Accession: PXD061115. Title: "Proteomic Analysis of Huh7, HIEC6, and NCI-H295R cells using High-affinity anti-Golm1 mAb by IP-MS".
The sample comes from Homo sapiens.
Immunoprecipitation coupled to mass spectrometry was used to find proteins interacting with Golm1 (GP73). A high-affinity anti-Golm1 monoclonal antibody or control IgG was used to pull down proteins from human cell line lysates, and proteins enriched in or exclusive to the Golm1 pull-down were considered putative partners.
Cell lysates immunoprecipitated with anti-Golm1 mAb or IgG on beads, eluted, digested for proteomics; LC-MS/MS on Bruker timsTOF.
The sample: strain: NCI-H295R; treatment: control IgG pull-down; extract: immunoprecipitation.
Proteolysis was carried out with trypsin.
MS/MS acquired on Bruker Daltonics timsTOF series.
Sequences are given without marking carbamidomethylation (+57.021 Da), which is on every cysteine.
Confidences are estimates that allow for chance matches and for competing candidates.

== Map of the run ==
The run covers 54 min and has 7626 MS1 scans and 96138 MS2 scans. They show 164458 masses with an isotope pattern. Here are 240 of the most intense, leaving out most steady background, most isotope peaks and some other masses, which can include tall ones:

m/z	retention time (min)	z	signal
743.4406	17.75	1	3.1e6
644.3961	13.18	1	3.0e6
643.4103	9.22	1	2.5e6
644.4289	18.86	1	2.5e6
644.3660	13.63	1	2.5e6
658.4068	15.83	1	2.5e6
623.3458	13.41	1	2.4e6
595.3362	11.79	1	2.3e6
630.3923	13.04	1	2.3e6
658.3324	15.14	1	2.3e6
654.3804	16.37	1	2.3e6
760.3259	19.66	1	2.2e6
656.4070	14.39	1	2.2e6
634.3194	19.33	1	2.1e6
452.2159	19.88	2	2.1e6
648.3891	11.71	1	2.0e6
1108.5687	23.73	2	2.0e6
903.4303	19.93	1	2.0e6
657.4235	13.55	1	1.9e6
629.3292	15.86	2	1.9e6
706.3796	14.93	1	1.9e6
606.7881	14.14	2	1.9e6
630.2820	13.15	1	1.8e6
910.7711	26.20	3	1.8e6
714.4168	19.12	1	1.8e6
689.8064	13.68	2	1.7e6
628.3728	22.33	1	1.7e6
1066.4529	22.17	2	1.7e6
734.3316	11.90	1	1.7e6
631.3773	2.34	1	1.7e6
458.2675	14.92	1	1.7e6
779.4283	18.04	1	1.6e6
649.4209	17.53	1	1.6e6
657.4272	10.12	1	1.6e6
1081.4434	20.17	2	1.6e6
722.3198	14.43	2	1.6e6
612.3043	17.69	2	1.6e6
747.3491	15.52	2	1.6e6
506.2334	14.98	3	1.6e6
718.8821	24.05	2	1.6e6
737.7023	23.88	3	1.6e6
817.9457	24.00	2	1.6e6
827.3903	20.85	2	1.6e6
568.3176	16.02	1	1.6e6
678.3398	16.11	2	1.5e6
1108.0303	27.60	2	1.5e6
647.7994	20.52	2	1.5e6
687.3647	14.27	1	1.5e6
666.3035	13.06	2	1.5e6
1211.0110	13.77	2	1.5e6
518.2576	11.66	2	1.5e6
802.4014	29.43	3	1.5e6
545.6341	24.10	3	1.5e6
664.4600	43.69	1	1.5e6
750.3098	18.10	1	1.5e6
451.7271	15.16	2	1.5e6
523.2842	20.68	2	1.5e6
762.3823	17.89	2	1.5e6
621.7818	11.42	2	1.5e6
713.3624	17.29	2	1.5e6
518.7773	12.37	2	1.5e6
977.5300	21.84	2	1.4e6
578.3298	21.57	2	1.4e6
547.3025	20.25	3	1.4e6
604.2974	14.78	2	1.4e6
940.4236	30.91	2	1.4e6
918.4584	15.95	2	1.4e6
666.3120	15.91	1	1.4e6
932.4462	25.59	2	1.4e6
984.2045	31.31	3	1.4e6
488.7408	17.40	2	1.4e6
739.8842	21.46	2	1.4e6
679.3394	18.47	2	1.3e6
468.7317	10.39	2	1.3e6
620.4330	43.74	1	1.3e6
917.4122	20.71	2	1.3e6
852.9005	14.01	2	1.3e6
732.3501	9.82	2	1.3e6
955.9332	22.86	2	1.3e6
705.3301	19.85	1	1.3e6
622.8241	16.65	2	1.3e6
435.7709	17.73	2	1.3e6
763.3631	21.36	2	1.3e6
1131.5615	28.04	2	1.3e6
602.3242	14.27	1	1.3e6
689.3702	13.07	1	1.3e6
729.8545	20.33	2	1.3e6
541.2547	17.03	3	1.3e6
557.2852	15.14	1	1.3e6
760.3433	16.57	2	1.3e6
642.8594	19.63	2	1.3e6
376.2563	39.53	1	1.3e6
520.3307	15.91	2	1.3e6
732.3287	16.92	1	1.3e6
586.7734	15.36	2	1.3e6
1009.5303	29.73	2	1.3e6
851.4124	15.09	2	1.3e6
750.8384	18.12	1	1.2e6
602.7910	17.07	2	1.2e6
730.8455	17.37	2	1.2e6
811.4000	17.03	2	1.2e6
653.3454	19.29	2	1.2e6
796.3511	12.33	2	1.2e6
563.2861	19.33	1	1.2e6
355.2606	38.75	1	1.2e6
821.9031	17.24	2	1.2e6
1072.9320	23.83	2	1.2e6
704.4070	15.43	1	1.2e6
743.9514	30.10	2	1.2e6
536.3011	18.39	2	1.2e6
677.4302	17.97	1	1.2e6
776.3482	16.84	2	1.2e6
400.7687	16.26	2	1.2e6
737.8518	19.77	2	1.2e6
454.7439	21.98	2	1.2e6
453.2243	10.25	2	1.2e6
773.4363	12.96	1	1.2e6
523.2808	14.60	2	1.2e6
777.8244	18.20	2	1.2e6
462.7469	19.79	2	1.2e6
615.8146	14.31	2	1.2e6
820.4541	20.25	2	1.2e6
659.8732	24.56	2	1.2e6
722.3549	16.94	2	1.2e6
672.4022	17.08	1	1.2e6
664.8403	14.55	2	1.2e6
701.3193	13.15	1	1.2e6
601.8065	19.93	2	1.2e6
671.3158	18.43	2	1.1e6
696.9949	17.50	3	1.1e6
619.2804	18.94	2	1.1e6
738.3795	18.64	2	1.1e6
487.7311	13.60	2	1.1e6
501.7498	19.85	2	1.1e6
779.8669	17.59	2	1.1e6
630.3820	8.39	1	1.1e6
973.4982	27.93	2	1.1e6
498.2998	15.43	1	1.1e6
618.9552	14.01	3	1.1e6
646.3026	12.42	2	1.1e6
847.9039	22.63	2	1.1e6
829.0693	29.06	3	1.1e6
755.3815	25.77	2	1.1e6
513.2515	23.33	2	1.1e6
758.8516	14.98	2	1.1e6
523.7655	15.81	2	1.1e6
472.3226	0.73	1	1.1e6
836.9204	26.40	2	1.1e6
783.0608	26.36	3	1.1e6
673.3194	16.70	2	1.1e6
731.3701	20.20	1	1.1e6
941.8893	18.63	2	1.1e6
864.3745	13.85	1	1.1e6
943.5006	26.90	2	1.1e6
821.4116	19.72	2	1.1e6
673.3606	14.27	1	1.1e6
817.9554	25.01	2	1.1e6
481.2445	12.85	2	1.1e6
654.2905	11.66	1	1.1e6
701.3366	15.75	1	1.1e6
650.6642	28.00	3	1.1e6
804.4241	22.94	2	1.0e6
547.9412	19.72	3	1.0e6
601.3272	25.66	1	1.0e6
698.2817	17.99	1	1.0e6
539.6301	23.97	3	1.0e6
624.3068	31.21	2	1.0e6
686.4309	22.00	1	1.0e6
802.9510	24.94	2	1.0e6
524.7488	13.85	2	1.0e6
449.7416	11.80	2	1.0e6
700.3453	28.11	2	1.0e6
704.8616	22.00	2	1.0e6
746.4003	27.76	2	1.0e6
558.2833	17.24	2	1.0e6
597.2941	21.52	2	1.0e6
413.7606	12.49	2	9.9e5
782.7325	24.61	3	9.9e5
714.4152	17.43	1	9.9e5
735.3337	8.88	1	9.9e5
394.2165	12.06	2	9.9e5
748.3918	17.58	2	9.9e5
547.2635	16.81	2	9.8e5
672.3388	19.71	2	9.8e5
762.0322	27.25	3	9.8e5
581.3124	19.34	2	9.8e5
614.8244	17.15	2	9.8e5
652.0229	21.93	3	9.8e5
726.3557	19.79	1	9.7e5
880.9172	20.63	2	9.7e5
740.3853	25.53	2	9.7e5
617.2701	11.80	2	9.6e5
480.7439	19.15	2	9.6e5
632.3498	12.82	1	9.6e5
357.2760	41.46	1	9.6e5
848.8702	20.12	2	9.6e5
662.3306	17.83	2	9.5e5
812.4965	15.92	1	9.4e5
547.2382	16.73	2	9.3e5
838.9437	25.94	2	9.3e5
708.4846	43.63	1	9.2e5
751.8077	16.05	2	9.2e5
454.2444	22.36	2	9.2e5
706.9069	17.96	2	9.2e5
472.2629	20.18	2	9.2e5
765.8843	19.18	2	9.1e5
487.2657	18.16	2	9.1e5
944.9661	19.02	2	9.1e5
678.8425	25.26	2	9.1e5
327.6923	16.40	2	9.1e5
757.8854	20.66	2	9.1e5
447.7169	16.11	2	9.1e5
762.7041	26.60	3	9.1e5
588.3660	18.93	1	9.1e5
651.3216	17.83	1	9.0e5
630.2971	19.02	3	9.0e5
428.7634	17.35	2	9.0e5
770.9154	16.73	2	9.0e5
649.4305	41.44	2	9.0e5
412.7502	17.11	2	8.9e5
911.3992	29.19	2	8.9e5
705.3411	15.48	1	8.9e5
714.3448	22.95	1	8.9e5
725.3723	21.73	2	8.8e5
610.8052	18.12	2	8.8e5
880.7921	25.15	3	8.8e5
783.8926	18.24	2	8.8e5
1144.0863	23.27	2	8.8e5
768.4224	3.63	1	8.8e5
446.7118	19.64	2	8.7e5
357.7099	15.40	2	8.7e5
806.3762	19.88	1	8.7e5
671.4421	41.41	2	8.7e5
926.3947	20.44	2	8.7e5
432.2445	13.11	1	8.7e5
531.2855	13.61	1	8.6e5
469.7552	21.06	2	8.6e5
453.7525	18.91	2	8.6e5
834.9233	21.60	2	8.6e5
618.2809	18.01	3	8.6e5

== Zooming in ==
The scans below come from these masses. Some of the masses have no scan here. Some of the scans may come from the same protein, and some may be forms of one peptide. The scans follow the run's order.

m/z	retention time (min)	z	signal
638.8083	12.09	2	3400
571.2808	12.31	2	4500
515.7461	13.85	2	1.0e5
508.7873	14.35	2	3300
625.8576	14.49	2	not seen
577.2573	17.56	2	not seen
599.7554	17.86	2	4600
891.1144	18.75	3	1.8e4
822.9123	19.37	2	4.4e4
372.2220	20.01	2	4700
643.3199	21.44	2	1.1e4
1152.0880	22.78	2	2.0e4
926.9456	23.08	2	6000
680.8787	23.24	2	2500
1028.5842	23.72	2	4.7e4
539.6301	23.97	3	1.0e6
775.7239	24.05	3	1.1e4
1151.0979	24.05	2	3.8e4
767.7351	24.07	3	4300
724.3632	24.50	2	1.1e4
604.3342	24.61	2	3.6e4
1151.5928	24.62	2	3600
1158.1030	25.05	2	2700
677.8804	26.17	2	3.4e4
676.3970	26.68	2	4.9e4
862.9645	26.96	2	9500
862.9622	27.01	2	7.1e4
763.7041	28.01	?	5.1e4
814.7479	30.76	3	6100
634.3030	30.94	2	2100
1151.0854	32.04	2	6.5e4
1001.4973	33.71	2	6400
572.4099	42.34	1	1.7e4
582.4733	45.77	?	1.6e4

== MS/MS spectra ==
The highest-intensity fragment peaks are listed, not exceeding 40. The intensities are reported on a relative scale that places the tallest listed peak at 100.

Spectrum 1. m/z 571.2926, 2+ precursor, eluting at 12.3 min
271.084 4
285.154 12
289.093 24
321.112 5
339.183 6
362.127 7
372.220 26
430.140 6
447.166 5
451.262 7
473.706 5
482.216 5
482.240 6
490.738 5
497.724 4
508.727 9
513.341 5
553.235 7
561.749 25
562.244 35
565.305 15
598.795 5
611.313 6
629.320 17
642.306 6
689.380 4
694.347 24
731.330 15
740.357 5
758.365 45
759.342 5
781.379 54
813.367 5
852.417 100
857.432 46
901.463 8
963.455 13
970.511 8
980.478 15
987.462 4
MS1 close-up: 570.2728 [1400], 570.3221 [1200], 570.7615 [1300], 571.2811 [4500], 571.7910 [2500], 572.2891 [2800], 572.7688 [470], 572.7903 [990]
Fragment assignments:
ion	m/z
b3+	285.154
y3+	372.220
y5-H2O+	611.313
y5+	629.320
b6+	642.306
y6-H2O+	740.357
y6+	758.365
y7+	857.432
y8+	970.511
Candidates, best first: {"GNIVEEQPQK": "very high, 99%"}

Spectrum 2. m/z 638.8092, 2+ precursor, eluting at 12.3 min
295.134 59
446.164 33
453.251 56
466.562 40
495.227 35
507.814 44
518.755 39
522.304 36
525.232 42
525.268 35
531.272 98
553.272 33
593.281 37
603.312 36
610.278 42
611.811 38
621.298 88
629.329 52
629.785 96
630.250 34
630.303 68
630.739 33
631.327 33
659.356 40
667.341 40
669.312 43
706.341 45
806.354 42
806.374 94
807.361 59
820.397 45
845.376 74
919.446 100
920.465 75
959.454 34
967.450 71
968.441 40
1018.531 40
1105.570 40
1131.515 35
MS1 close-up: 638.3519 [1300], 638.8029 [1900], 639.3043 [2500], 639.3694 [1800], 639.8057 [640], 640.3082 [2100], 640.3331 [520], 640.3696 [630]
Fragment assignments:
ion	m/z
b5-H2O+	453.251
y9++	553.272
prec-NH3++	630.303
y5+	669.312
y6+	806.374
b8-H2O+	820.397
y7+	919.446
b9+	967.450
y8+	1018.531
y9+	1105.570
Candidates, best first: {"GNSVIHETEYK": "very high, 99%"}

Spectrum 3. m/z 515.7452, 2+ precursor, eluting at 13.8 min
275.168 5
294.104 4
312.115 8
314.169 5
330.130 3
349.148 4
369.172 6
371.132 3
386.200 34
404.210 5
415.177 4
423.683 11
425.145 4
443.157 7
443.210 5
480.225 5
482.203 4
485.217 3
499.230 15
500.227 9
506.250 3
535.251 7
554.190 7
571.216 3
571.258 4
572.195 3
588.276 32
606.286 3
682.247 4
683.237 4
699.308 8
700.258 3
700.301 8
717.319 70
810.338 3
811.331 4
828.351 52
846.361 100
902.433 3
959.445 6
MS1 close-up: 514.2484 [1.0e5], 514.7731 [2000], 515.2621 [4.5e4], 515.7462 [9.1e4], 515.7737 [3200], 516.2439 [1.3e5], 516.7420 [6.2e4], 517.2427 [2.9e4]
Fragment assignments:
ion	m/z
y2+	275.168
y9++	480.225
y9+	959.445
Candidates, best first: {"AEGAQNQGQK": "high, 90%"}

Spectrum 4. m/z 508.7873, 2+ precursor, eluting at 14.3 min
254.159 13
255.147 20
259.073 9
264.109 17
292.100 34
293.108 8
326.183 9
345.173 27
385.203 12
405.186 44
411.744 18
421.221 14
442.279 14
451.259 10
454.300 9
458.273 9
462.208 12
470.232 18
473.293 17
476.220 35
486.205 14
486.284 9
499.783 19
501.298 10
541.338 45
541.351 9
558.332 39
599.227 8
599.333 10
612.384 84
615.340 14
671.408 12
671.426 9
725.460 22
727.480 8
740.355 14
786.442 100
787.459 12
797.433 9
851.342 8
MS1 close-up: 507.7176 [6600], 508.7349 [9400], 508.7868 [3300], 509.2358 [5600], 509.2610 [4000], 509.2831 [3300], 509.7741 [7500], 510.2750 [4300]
Fragment assignments:
ion	m/z
y2-H2O+	254.159
y2-NH3+	255.147
a3+	264.109
b3+	292.100
y3-NH3+	326.183
b4+	405.186
y4+	442.279
b5+	476.220
prec-H2O++	499.783
y5+	541.351
y6+	612.384
y7+	725.460
Candidates, best first: {"N(-nh3)GHLAVVAPR": "very low, 35%"}

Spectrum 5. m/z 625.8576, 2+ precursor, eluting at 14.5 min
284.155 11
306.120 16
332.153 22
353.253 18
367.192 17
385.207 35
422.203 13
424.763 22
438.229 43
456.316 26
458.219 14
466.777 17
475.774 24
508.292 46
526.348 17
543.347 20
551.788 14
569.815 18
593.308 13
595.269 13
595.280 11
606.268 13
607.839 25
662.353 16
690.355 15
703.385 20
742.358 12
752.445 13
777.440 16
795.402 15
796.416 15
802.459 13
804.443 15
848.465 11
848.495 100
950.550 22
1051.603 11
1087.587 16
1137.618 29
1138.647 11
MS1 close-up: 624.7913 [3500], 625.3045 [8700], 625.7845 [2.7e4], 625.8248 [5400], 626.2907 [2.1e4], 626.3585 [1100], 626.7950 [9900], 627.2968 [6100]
Fragment assignments:
ion	m/z
b4-H2O+	385.207
y4+	456.316
y5+	543.347
b7-H2O+	690.355
b8+	795.402
y8+	848.495
y11+	1137.618
Candidates, best first: {"LSTTPAHSPVLK": "high, 90%"}

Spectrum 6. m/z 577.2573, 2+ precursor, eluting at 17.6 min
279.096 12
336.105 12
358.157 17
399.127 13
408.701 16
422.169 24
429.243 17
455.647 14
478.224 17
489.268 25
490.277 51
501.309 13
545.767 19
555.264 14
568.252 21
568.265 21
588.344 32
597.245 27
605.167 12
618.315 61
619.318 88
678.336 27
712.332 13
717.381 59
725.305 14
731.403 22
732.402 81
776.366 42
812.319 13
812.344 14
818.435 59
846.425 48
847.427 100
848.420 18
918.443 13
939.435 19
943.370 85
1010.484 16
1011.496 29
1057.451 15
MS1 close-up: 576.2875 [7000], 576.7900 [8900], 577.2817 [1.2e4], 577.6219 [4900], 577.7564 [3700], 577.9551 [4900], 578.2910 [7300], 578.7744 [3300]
Fragment assignments:
ion	m/z
prec-H2O++	568.252
y4+	597.245
y5+	725.305
y6+	812.344
y7+	943.370
Candidates, best first: {"PIMSQCFDR": "high, 85%"}

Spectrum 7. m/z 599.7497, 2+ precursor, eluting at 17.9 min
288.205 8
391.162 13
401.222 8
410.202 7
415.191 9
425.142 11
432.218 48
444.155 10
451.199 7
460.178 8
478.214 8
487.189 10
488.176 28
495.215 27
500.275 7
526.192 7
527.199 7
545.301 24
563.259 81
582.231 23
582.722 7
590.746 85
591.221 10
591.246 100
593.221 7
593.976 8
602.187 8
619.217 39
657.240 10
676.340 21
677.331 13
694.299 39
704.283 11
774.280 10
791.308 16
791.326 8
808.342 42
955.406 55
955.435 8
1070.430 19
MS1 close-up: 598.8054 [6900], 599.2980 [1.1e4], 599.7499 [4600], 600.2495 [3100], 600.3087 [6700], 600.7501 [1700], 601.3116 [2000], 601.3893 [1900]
Fragment assignments:
ion	m/z
b3+	391.162
y3-NH3+	415.191
y3+	432.218
y7++	478.214
b4-H2O+	487.189
b4-NH3+	488.176
y4+	563.259
prec-H2O++	590.746
prec-NH3++	591.246
b5-NH3+	619.217
y5+	694.299
y6-NH3+	791.326
y6+	808.342
y7+	955.406
y8+	1070.430
Candidates, best first: {"QDFNMMEQR": "very high, 99%"}

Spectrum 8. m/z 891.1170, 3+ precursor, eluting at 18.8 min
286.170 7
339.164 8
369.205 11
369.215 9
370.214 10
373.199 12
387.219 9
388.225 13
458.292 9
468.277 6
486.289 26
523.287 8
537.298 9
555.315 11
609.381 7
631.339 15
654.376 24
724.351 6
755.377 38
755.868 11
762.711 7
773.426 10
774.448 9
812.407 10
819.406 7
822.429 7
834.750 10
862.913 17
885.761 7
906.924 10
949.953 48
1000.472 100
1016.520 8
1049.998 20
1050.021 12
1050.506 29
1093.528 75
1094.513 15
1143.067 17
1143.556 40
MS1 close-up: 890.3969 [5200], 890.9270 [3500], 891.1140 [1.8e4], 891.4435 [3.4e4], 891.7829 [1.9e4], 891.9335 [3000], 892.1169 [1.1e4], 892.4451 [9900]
Fragment assignments:
ion	m/z
b4-H2O+	369.215
b4+	387.219
b5-H2O+	468.277
b5+	486.289
b6-H2O+	555.315
y6+	631.339
b7-H2O+	654.376
y14++	755.377
b8+	773.426
y15++	819.406
y16++	862.913
y18++	949.953
y19++	1000.472
b11-H2O+	1016.520
y20++	1050.021
y21++	1093.528
y22++	1143.067
Candidates, best first: {"LSSVVSVTSSSQPVTCNVAHPATNTK": "high, 90%"}

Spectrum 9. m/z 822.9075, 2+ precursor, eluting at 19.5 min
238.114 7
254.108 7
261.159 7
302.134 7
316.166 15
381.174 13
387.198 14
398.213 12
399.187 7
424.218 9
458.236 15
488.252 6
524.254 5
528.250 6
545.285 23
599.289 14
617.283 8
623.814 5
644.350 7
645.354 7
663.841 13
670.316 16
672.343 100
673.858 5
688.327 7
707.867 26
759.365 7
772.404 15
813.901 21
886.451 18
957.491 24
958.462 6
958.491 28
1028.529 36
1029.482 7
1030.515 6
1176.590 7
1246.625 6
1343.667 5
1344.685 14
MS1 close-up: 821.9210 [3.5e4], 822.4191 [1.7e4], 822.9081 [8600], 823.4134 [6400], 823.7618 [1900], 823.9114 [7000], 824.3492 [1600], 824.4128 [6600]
Fragment assignments:
ion	m/z
y2+	261.159
b3+	302.134
PAF internal	316.166
b4-H2O+	381.174
y3+	398.213
b4+	399.187
PAFAA internal	458.236
y4-NH3+	528.250
y4+	545.285
b6-H2O+	599.289
b6+	617.283
y11++	623.814
y5+	644.350
y12-NH3++	663.841
b7-H2O+	670.316
y12++	672.343
b7+	688.327
y13++	707.867
b8+	759.365
y6+	772.404
prec-H2O++	813.901
y7+	886.451
y8+	957.491
y8+ isotope	958.491
y9+	1028.529
y11+	1246.625
y12+	1343.667
Candidates, best first: {"ETAPAFAANQVFHNK": "very high, 99%"}

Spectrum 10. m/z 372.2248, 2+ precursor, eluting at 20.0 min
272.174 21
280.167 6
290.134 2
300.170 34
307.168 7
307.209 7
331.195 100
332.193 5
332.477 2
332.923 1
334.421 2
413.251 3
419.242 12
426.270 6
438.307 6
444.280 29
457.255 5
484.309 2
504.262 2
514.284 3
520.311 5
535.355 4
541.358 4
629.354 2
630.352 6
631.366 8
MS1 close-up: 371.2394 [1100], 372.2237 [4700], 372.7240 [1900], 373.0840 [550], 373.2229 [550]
Fragment assignments: none made
Candidates, best first: not identified

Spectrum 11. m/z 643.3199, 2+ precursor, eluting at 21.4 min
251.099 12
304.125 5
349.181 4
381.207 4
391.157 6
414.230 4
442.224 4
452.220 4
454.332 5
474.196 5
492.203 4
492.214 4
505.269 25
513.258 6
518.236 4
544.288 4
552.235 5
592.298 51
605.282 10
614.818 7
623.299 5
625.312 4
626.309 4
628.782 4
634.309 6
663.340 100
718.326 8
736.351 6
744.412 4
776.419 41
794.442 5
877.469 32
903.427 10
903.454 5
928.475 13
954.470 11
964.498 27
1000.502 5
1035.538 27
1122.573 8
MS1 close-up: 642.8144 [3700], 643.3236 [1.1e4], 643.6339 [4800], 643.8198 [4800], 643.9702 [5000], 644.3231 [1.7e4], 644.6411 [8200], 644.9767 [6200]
Fragment assignments:
ion	m/z
b2+	251.099
b3-H2O+	304.125
y3+	349.181
b4-H2O+	391.157
b5-H2O+	492.203
y5+	505.269
y6+	592.298
b6-H2O+	605.282
b6+	623.299
prec-H2O++	634.309
y7+	663.340
y8+	776.419
y9+	877.469
y10+	964.498
y11+	1035.538
y12+	1122.573
Candidates, best first: {"YSASTLASGVSSR": "very high, 99%"}

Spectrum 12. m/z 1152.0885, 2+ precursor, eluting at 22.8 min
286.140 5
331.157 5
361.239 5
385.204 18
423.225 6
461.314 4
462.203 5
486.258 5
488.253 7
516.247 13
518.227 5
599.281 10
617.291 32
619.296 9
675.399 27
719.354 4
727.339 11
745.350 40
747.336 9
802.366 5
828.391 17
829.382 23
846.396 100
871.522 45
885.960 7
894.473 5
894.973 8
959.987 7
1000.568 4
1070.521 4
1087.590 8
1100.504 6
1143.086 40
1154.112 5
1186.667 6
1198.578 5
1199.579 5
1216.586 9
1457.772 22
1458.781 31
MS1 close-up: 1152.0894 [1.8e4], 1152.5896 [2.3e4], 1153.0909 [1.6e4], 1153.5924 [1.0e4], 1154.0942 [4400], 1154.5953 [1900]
Fragment assignments: none made
Candidates, best first: no confident match

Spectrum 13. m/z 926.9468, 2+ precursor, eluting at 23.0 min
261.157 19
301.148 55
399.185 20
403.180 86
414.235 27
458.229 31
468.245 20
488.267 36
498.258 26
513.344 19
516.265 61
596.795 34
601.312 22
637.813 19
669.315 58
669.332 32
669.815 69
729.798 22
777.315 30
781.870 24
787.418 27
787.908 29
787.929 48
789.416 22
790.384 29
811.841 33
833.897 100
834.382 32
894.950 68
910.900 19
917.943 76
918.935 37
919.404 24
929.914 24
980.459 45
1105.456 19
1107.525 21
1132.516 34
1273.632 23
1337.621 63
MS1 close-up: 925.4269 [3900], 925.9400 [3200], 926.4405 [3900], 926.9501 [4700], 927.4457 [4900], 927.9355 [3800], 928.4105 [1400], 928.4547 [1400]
Fragment assignments:
ion	m/z
y3+	301.148
b4+	403.180
y4+	414.235
a5+	488.267
b5-H2O+	498.258
b5+	516.265
y11++	669.315
y11++ isotope	669.815
y13-NH3++	781.870
y13++	790.384
y14++	833.897
prec-CH4SO++	894.950
prec-H2O++	917.943
y8+	980.459
y11-CH4SO+	1273.632
y11+	1337.621
Candidates, best first: {"SVSELPIM(ox)HQDWLN(-nh3)GK": "very low, 30%"}

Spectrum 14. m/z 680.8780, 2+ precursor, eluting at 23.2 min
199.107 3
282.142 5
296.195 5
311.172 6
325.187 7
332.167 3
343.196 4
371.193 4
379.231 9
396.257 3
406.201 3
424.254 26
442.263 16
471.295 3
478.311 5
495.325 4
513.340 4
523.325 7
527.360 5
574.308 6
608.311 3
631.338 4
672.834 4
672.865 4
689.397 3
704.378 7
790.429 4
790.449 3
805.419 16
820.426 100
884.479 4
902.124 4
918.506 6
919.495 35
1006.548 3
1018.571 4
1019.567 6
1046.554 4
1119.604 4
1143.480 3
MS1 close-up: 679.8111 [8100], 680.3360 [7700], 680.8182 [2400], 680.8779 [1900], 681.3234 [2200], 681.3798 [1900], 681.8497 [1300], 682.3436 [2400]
Fragment assignments:
ion	m/z
VVP internal	296.195
b4-H2O+	325.187
b4+	343.196
b5-H2O+	424.254
b5+	442.263
b6-H2O+	523.325
y7+	820.426
y8+	919.495
y9+	1018.571
y10+	1119.604
Candidates, best first: {"AGLTVVPSYNALR": "high, 90%"}

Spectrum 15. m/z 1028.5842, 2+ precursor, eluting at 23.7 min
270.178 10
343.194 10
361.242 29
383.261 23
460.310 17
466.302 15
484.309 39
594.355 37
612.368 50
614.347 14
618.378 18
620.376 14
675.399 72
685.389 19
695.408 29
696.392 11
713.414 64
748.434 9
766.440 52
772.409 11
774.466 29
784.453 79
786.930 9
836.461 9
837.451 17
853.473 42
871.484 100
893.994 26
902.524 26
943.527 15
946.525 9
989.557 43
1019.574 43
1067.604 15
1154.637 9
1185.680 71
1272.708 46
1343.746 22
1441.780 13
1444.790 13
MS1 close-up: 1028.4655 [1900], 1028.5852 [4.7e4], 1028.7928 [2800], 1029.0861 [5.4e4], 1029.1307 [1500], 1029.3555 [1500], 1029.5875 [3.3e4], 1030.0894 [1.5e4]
Fragment assignments:
ion	m/z
b9-H2O+	837.451
y9+	902.524
b20-H2O++	946.525
y10+	989.557
prec-H2O++	1019.574
b11+	1067.604
b12+	1154.637
Candidates, best first: {"PSKDGVTVAVISGEALGIKSK": "very low, 25%", "AKVEPAVSSVVNSIQVLTSK": "very low, 20%"}
Different peptides fit this precursor.

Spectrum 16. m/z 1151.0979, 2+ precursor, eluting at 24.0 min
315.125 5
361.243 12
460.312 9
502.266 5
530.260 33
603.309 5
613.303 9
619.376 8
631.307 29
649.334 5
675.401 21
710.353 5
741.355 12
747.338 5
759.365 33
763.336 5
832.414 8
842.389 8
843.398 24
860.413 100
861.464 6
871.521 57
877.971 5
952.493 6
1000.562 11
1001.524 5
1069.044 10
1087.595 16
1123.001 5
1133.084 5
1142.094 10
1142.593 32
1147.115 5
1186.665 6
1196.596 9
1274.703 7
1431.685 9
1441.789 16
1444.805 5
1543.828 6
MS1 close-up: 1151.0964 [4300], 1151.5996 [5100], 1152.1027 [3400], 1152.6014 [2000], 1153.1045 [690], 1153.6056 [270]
Fragment assignments:
ion	m/z
y3+	361.243
y4+	460.312
a5+	502.266
b5+	530.260
b6-H2O+	613.303
b6+	631.307
y7+	675.401
b7-H2O+	741.355
b7+	759.365
a8+	832.414
b8+	860.413
y9+	871.521
y10+	1000.562
y20++	1001.524
y11+	1087.595
prec-H2O++	1142.094
prec-NH3++	1142.593
y12+	1186.665
b12-H2O+	1196.596
y15+	1441.789
Candidates, best first: {"ADIVMTQTPASVSEPVGGTVTIK": "very high, 99%"}

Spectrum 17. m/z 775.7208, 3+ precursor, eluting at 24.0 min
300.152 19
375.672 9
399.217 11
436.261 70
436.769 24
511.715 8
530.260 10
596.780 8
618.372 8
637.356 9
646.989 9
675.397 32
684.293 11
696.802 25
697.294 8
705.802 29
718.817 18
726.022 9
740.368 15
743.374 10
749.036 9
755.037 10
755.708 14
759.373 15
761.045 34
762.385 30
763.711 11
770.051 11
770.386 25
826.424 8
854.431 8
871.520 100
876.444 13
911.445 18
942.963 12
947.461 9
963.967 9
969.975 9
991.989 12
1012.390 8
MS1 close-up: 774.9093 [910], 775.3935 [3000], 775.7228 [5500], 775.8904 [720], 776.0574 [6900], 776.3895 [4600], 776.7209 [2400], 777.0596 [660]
Fragment assignments:
ion	m/z
b3+	300.152
b4+	399.217
y9++	436.261
b5+	530.260
y6+	618.372
y7+	675.397
b7+	759.373
prec-NH3+++	770.051
prec-NH3+++ isotope	770.386
y9+	871.520
y19++	963.967
Candidates, best first: {"ADIVMTQTPASVSEPVGGTVTIK with an aluminium ion in place of three protons (+23.958 Da) (unlocalised)": "low, 40%"}

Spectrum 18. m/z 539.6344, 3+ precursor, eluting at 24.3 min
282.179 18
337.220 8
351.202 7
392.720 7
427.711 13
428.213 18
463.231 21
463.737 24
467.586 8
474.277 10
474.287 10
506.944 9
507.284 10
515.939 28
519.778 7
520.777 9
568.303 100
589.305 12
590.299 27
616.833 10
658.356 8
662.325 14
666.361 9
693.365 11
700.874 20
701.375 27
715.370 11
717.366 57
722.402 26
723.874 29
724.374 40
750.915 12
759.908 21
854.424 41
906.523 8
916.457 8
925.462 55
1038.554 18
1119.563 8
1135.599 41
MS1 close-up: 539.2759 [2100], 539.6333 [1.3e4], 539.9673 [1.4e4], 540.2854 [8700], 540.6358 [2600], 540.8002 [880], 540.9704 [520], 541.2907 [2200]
Fragment assignments: none made
Candidates, best first: no reliable match

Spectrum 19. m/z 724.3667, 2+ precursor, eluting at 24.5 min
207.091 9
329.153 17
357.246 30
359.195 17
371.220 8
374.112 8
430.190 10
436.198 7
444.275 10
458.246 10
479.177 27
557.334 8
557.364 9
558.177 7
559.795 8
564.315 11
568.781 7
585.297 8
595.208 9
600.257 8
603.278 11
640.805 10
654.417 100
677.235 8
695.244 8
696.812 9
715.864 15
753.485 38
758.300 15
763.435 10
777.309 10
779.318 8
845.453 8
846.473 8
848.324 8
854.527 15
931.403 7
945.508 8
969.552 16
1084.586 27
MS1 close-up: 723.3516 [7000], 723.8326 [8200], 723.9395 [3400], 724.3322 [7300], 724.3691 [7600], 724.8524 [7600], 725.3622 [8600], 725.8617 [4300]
Fragment assignments:
ion	m/z
y3+	357.246
y4+	444.275
b4+	479.177
y5+	557.364
y6+	654.417
b6-H2O+	677.235
b6+	695.244
prec-NH3++	715.864
y7+	753.485
y8+	854.527
y9+	969.552
y10+	1084.586
Candidates, best first: {"SFEDDTVPLSPLK": "very high, 99%"}

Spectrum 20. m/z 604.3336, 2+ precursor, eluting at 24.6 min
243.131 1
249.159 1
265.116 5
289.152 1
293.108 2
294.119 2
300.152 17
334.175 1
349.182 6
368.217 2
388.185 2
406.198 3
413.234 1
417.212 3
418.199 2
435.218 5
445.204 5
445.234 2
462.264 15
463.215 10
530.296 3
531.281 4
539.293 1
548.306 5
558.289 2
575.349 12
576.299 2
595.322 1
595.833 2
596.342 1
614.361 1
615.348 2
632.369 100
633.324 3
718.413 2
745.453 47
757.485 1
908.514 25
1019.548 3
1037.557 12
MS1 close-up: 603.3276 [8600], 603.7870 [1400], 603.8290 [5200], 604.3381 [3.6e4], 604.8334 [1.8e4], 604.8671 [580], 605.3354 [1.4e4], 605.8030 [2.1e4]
Fragment assignments: none made
Candidates, best first: unknown

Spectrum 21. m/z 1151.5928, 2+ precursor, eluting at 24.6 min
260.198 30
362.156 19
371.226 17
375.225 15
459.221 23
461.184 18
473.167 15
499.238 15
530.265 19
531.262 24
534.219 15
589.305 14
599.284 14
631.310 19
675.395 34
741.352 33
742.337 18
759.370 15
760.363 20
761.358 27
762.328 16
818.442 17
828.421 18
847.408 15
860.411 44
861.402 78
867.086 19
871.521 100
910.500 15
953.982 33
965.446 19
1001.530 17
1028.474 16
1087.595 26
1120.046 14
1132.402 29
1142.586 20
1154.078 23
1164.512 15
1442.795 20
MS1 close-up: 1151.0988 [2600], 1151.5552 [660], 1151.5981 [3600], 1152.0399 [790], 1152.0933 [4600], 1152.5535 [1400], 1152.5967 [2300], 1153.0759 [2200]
Fragment assignments:
ion	m/z
y2+	260.198
b5+	530.265
b6+	631.310
y7+	675.395
b7-H2O+	741.352
b7-NH3+	742.337
b7+	759.370
b8+	860.411
y9+	871.521
y20++	1001.530
y11+	1087.595
prec-NH3++	1142.586
Candidates, best first: {"ADIVMTQTPASVSEPVGGTVTIK with an M+1 precursor": "moderate, 65%", "ADIVMTQ(deam)TPASVSEPVGGTVTIK": "very low, 15%"}
Deamidation and a 13C precursor both add about 1 Da.

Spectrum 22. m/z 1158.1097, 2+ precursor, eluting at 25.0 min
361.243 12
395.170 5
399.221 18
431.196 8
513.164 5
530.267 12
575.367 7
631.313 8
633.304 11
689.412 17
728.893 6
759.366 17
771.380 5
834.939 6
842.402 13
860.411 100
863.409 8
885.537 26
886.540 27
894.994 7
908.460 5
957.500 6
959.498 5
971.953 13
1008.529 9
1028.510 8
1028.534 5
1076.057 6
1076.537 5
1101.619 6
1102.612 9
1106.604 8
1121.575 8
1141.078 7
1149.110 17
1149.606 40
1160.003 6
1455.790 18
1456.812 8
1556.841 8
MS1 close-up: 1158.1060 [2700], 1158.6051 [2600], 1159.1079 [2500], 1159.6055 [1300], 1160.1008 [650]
Fragment assignments: none made
Candidates, best first: no reliable match

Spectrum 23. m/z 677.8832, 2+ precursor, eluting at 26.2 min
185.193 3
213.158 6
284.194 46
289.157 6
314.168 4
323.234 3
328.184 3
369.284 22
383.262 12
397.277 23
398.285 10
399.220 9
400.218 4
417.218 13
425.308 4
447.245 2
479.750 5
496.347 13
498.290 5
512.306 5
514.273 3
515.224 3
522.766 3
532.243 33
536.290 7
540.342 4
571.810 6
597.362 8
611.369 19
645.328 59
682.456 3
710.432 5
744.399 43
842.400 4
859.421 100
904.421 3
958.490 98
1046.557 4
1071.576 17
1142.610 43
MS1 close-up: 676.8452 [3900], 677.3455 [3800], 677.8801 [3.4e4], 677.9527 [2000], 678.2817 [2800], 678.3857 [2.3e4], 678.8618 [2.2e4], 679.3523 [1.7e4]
Fragment assignments:
ion	m/z
b2+	213.158
b3+	284.194
y2+	289.157
VDV internal	314.168
IVD internal	328.184
a4+	369.284
VAIV internal	383.262
b4+	397.277
AIVD internal	399.220
y3+	417.218
y8++	479.750
b5+	496.347
y4-NH3+	515.224
y4+	532.243
y9++	536.290
y10++	571.810
b6+	611.369
y5+	645.328
b7+	710.432
y6+	744.399
y7-NH3+	842.400
y7+	859.421
y8+	958.490
y9+	1071.576
y10+	1142.610
Candidates, best first: {"LVAIVDVIDQNR": "very high, 99%"}

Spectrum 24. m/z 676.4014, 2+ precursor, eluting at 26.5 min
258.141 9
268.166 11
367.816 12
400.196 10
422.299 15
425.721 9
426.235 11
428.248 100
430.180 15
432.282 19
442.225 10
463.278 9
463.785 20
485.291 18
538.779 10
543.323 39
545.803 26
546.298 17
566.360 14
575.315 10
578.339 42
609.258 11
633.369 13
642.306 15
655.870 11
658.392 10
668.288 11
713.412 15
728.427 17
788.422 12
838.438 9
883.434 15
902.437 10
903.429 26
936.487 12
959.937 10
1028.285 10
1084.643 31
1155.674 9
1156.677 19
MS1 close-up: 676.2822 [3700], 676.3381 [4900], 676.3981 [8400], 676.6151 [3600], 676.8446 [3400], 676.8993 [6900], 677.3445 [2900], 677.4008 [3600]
Fragment assignments:
ion	m/z
b3+	268.166
y4+	428.248
y9-H2O++	485.291
y5+	575.315
y11++	578.339
y10+	1084.643
y11+	1155.674
Candidates, best first: {"PVAPSVLLFPPSK": "low, 45%"}

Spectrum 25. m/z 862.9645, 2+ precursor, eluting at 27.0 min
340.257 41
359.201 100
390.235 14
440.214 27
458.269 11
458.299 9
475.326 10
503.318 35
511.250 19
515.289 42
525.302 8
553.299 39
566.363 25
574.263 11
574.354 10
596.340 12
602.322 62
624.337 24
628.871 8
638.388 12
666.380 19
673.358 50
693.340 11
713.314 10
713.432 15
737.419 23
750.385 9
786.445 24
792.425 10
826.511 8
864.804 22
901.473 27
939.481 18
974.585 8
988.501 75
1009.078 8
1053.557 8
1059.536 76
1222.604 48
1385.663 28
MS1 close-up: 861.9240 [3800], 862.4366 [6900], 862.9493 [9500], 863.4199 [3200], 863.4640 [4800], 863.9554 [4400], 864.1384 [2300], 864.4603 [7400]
Fragment assignments:
ion	m/z
b4+	440.214
a5+	525.302
b5+	553.299
a6+	638.388
b6+	666.380
b7+	737.419
y8+	901.473
y9+	988.501
y10+	1059.536
Candidates, best first: {"PENVLLASADPFPQVK": "moderate, 70%", "PENVLLASDAPFPQVK": "very low, 10%"}
The order of two neighbouring residues is in doubt.

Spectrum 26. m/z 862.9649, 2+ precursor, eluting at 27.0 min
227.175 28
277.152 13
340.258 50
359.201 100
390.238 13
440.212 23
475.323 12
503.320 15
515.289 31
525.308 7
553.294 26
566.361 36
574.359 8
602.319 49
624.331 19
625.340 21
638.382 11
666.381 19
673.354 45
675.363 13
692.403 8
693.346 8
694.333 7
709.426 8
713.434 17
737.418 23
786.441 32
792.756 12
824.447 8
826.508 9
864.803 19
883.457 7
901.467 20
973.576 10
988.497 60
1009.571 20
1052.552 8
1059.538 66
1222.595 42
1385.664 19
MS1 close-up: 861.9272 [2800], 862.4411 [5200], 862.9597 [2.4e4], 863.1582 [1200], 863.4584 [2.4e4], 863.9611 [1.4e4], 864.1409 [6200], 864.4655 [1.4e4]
Fragment assignments:
ion	m/z
b4+	440.212
b5+	553.294
a6+	638.382
b6+	666.381
b7+	737.418
b8+	824.447
y8-H2O+	883.457
y8+	901.467
y9+	988.497
y10+	1059.538
Candidates, best first: {"PENVLLASADPFPQVK": "moderate, 70%"}

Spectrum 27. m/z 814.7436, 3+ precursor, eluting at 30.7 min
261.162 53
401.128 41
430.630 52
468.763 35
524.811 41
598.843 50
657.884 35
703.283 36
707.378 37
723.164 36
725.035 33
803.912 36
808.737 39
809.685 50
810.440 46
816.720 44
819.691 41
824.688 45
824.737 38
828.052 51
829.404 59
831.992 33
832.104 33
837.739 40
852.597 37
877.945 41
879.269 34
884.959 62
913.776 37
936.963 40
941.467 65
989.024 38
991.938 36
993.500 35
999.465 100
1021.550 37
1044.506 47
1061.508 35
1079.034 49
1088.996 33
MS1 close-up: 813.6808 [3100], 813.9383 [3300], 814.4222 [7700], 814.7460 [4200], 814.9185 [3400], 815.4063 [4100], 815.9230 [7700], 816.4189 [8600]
Fragment assignments:
ion	m/z
prec-H2O+++	808.737
y15++	936.963
b8+	941.467
Candidates, best first: {"LLDEVEELLDEVEELLEQER": "low, 60%"}

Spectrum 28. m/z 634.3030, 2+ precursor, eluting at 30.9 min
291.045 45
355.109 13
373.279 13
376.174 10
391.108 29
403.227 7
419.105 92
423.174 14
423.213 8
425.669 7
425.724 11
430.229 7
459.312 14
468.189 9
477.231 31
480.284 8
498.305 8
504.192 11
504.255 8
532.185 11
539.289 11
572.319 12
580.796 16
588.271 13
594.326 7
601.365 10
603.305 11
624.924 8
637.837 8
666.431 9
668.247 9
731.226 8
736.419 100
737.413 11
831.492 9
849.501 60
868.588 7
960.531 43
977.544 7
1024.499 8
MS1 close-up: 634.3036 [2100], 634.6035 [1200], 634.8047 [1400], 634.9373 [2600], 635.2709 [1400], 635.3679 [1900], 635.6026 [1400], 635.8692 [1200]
Fragment assignments:
ion	m/z
y3+	373.279
a3+	391.108
b3+	419.105
b4-CH4SO+	468.189
LTDF internal	477.231
a4+	504.192
b4+	532.185
b6-NH3+	731.226
y6+	736.419
y7-H2O+	831.492
y7+	849.501
y8+	960.531
Candidates, best first: {"CM(ox)Q(-nh3)LTDFILK": "low, 40%"}

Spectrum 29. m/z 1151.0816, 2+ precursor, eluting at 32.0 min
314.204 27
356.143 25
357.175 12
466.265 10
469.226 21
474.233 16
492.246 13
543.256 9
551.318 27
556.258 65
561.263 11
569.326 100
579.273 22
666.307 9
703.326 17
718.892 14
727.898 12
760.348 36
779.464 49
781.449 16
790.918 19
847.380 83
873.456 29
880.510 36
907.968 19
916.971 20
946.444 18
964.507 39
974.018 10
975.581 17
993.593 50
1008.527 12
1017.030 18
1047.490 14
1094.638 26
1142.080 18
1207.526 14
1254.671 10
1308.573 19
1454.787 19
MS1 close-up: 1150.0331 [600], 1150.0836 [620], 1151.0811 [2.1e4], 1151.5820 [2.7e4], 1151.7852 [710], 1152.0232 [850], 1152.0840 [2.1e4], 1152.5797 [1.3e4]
Fragment assignments:
ion	m/z
b3+	314.204
y3+	356.143
PTPGL internal	466.265
y4+	469.226
y5+	556.258
y6+	703.326
y7+	760.348
b8+	779.464
y8+	847.380
b9+	880.510
y9+	946.444
b10-H2O+	975.581
b10+	993.593
y10+	1047.490
b11+	1094.638
prec-H2O++	1142.080
y11+	1207.526
b12+	1254.671
y12+	1308.573
b14+	1454.787
Candidates, best first: {"LVTPTPGLTLTCTVSGFSLSSY": "very high, 98%"}

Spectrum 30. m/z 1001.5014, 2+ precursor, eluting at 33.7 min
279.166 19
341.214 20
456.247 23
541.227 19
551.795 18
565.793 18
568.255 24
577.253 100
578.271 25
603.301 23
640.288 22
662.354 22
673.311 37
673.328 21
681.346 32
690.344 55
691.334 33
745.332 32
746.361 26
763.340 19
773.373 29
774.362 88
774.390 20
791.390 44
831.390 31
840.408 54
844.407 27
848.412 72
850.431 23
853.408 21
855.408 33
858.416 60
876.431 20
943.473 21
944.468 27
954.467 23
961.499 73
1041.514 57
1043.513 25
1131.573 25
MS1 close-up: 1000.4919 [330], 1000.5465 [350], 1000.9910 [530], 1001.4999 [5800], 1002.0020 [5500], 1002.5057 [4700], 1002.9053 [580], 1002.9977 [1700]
Fragment assignments:
ion	m/z
y2+	279.166
y5+	568.255
b5+	577.253
b6-NH3+	673.311
y6+	681.346
b6+	690.344
b7-H2O+	773.373
b7-NH3+	774.362
b7+	791.390
b8-NH3+	831.390
b8+	848.412
y8+	855.408
b9-H2O+	943.473
b9-NH3+	944.468
y9+	954.467
b9+	961.499
y10+	1041.514
Candidates, best first: {"IDYANLTGISVSSLSDSLF": "very high, 99%"}

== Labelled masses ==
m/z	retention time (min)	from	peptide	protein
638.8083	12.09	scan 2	GNSVIHETEYK	MDM1
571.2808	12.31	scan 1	GNIVEEQPQK	MDM1
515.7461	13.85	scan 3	AEGAQNQGQK	RRBP1
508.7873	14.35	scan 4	N(-nh3)GHLAVVAPR (only a guess)	MYO1C, if the peptide is right
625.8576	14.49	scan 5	LSTTPAHSPVLK	AMOTL1
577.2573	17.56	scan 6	PIMSQCFDR	MYO1C
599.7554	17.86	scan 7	QDFNMMEQR	ADD3
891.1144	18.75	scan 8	LSSVVSVTSSSQPVTCNVAHPATNTK	-
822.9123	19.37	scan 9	ETAPAFAANQVFHNK	MDM1
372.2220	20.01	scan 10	unassigned	-
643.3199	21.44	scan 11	YSASTLASGVSSR	-
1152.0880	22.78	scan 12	unassigned	-
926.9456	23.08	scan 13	SVSELPIM(ox)HQDWLN(-nh3)GK (only a guess)	-
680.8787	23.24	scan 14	AGLTVVPSYNALR	MDM1
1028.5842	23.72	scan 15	PSKDGVTVAVISGEALGIKSK (only a guess)	-
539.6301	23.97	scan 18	unassigned	-
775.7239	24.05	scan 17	ADIVMTQTPASVSEPVGGTVTIK + an aluminium ion in place of three protons (+23.958 Da) (site open) (only a guess)	-
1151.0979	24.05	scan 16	ADIVMTQTPASVSEPVGGTVTIK	-
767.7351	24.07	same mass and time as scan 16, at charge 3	ADIVMTQTPASVSEPVGGTVTIK	-
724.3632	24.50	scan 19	SFEDDTVPLSPLK	ADD3
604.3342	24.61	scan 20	unassigned	-
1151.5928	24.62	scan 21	ADIVMTQTPASVSEPVGGTVTIK with an M+1 precursor (uncertain)	-
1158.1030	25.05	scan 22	unassigned	-
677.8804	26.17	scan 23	LVAIVDVIDQNR	RPL14
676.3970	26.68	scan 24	PVAPSVLLFPPSK (only a guess)	-
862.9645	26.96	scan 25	PENVLLASADPFPQVK (uncertain)	PRKD1 (or a close relative), if the peptide is right
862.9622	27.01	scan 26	PENVLLASADPFPQVK (uncertain)	PRKD1 (or a close relative), if the peptide is right
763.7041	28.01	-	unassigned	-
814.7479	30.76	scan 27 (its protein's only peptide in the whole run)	LLDEVEELLDEVEELLEQER (uncertain)	GOLGA6L4, if the peptide is right (rests on one peptide)
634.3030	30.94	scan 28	CM(ox)Q(-nh3)LTDFILK (only a guess)	RPL14, if the peptide is right
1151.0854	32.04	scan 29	LVTPTPGLTLTCTVSGFSLSSY	-
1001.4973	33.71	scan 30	IDYANLTGISVSSLSDSLF	MYO1C
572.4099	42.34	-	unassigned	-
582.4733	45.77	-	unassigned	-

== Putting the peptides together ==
- Scans 1, 2, 9 and 14: 4 peptides of Nuclear protein MDM1 (MDM1, Q8TC05). These scans cover residues 175-187, 202-216, 225-235 and 414-423 of its 714 residues.
- Scans 6 and 30: 2 peptides of Unconventional myosin-Ic (MYO1C, O00159). These scans cover residues 580-588 and 959-977 of its 1063 residues. Scan 4 may belong here too.
- Scans 7 and 19: 2 peptides of Gamma-adducin (ADD3, Q9UEY8). These scans cover residues 47-55 and 414-426 of its 706 residues.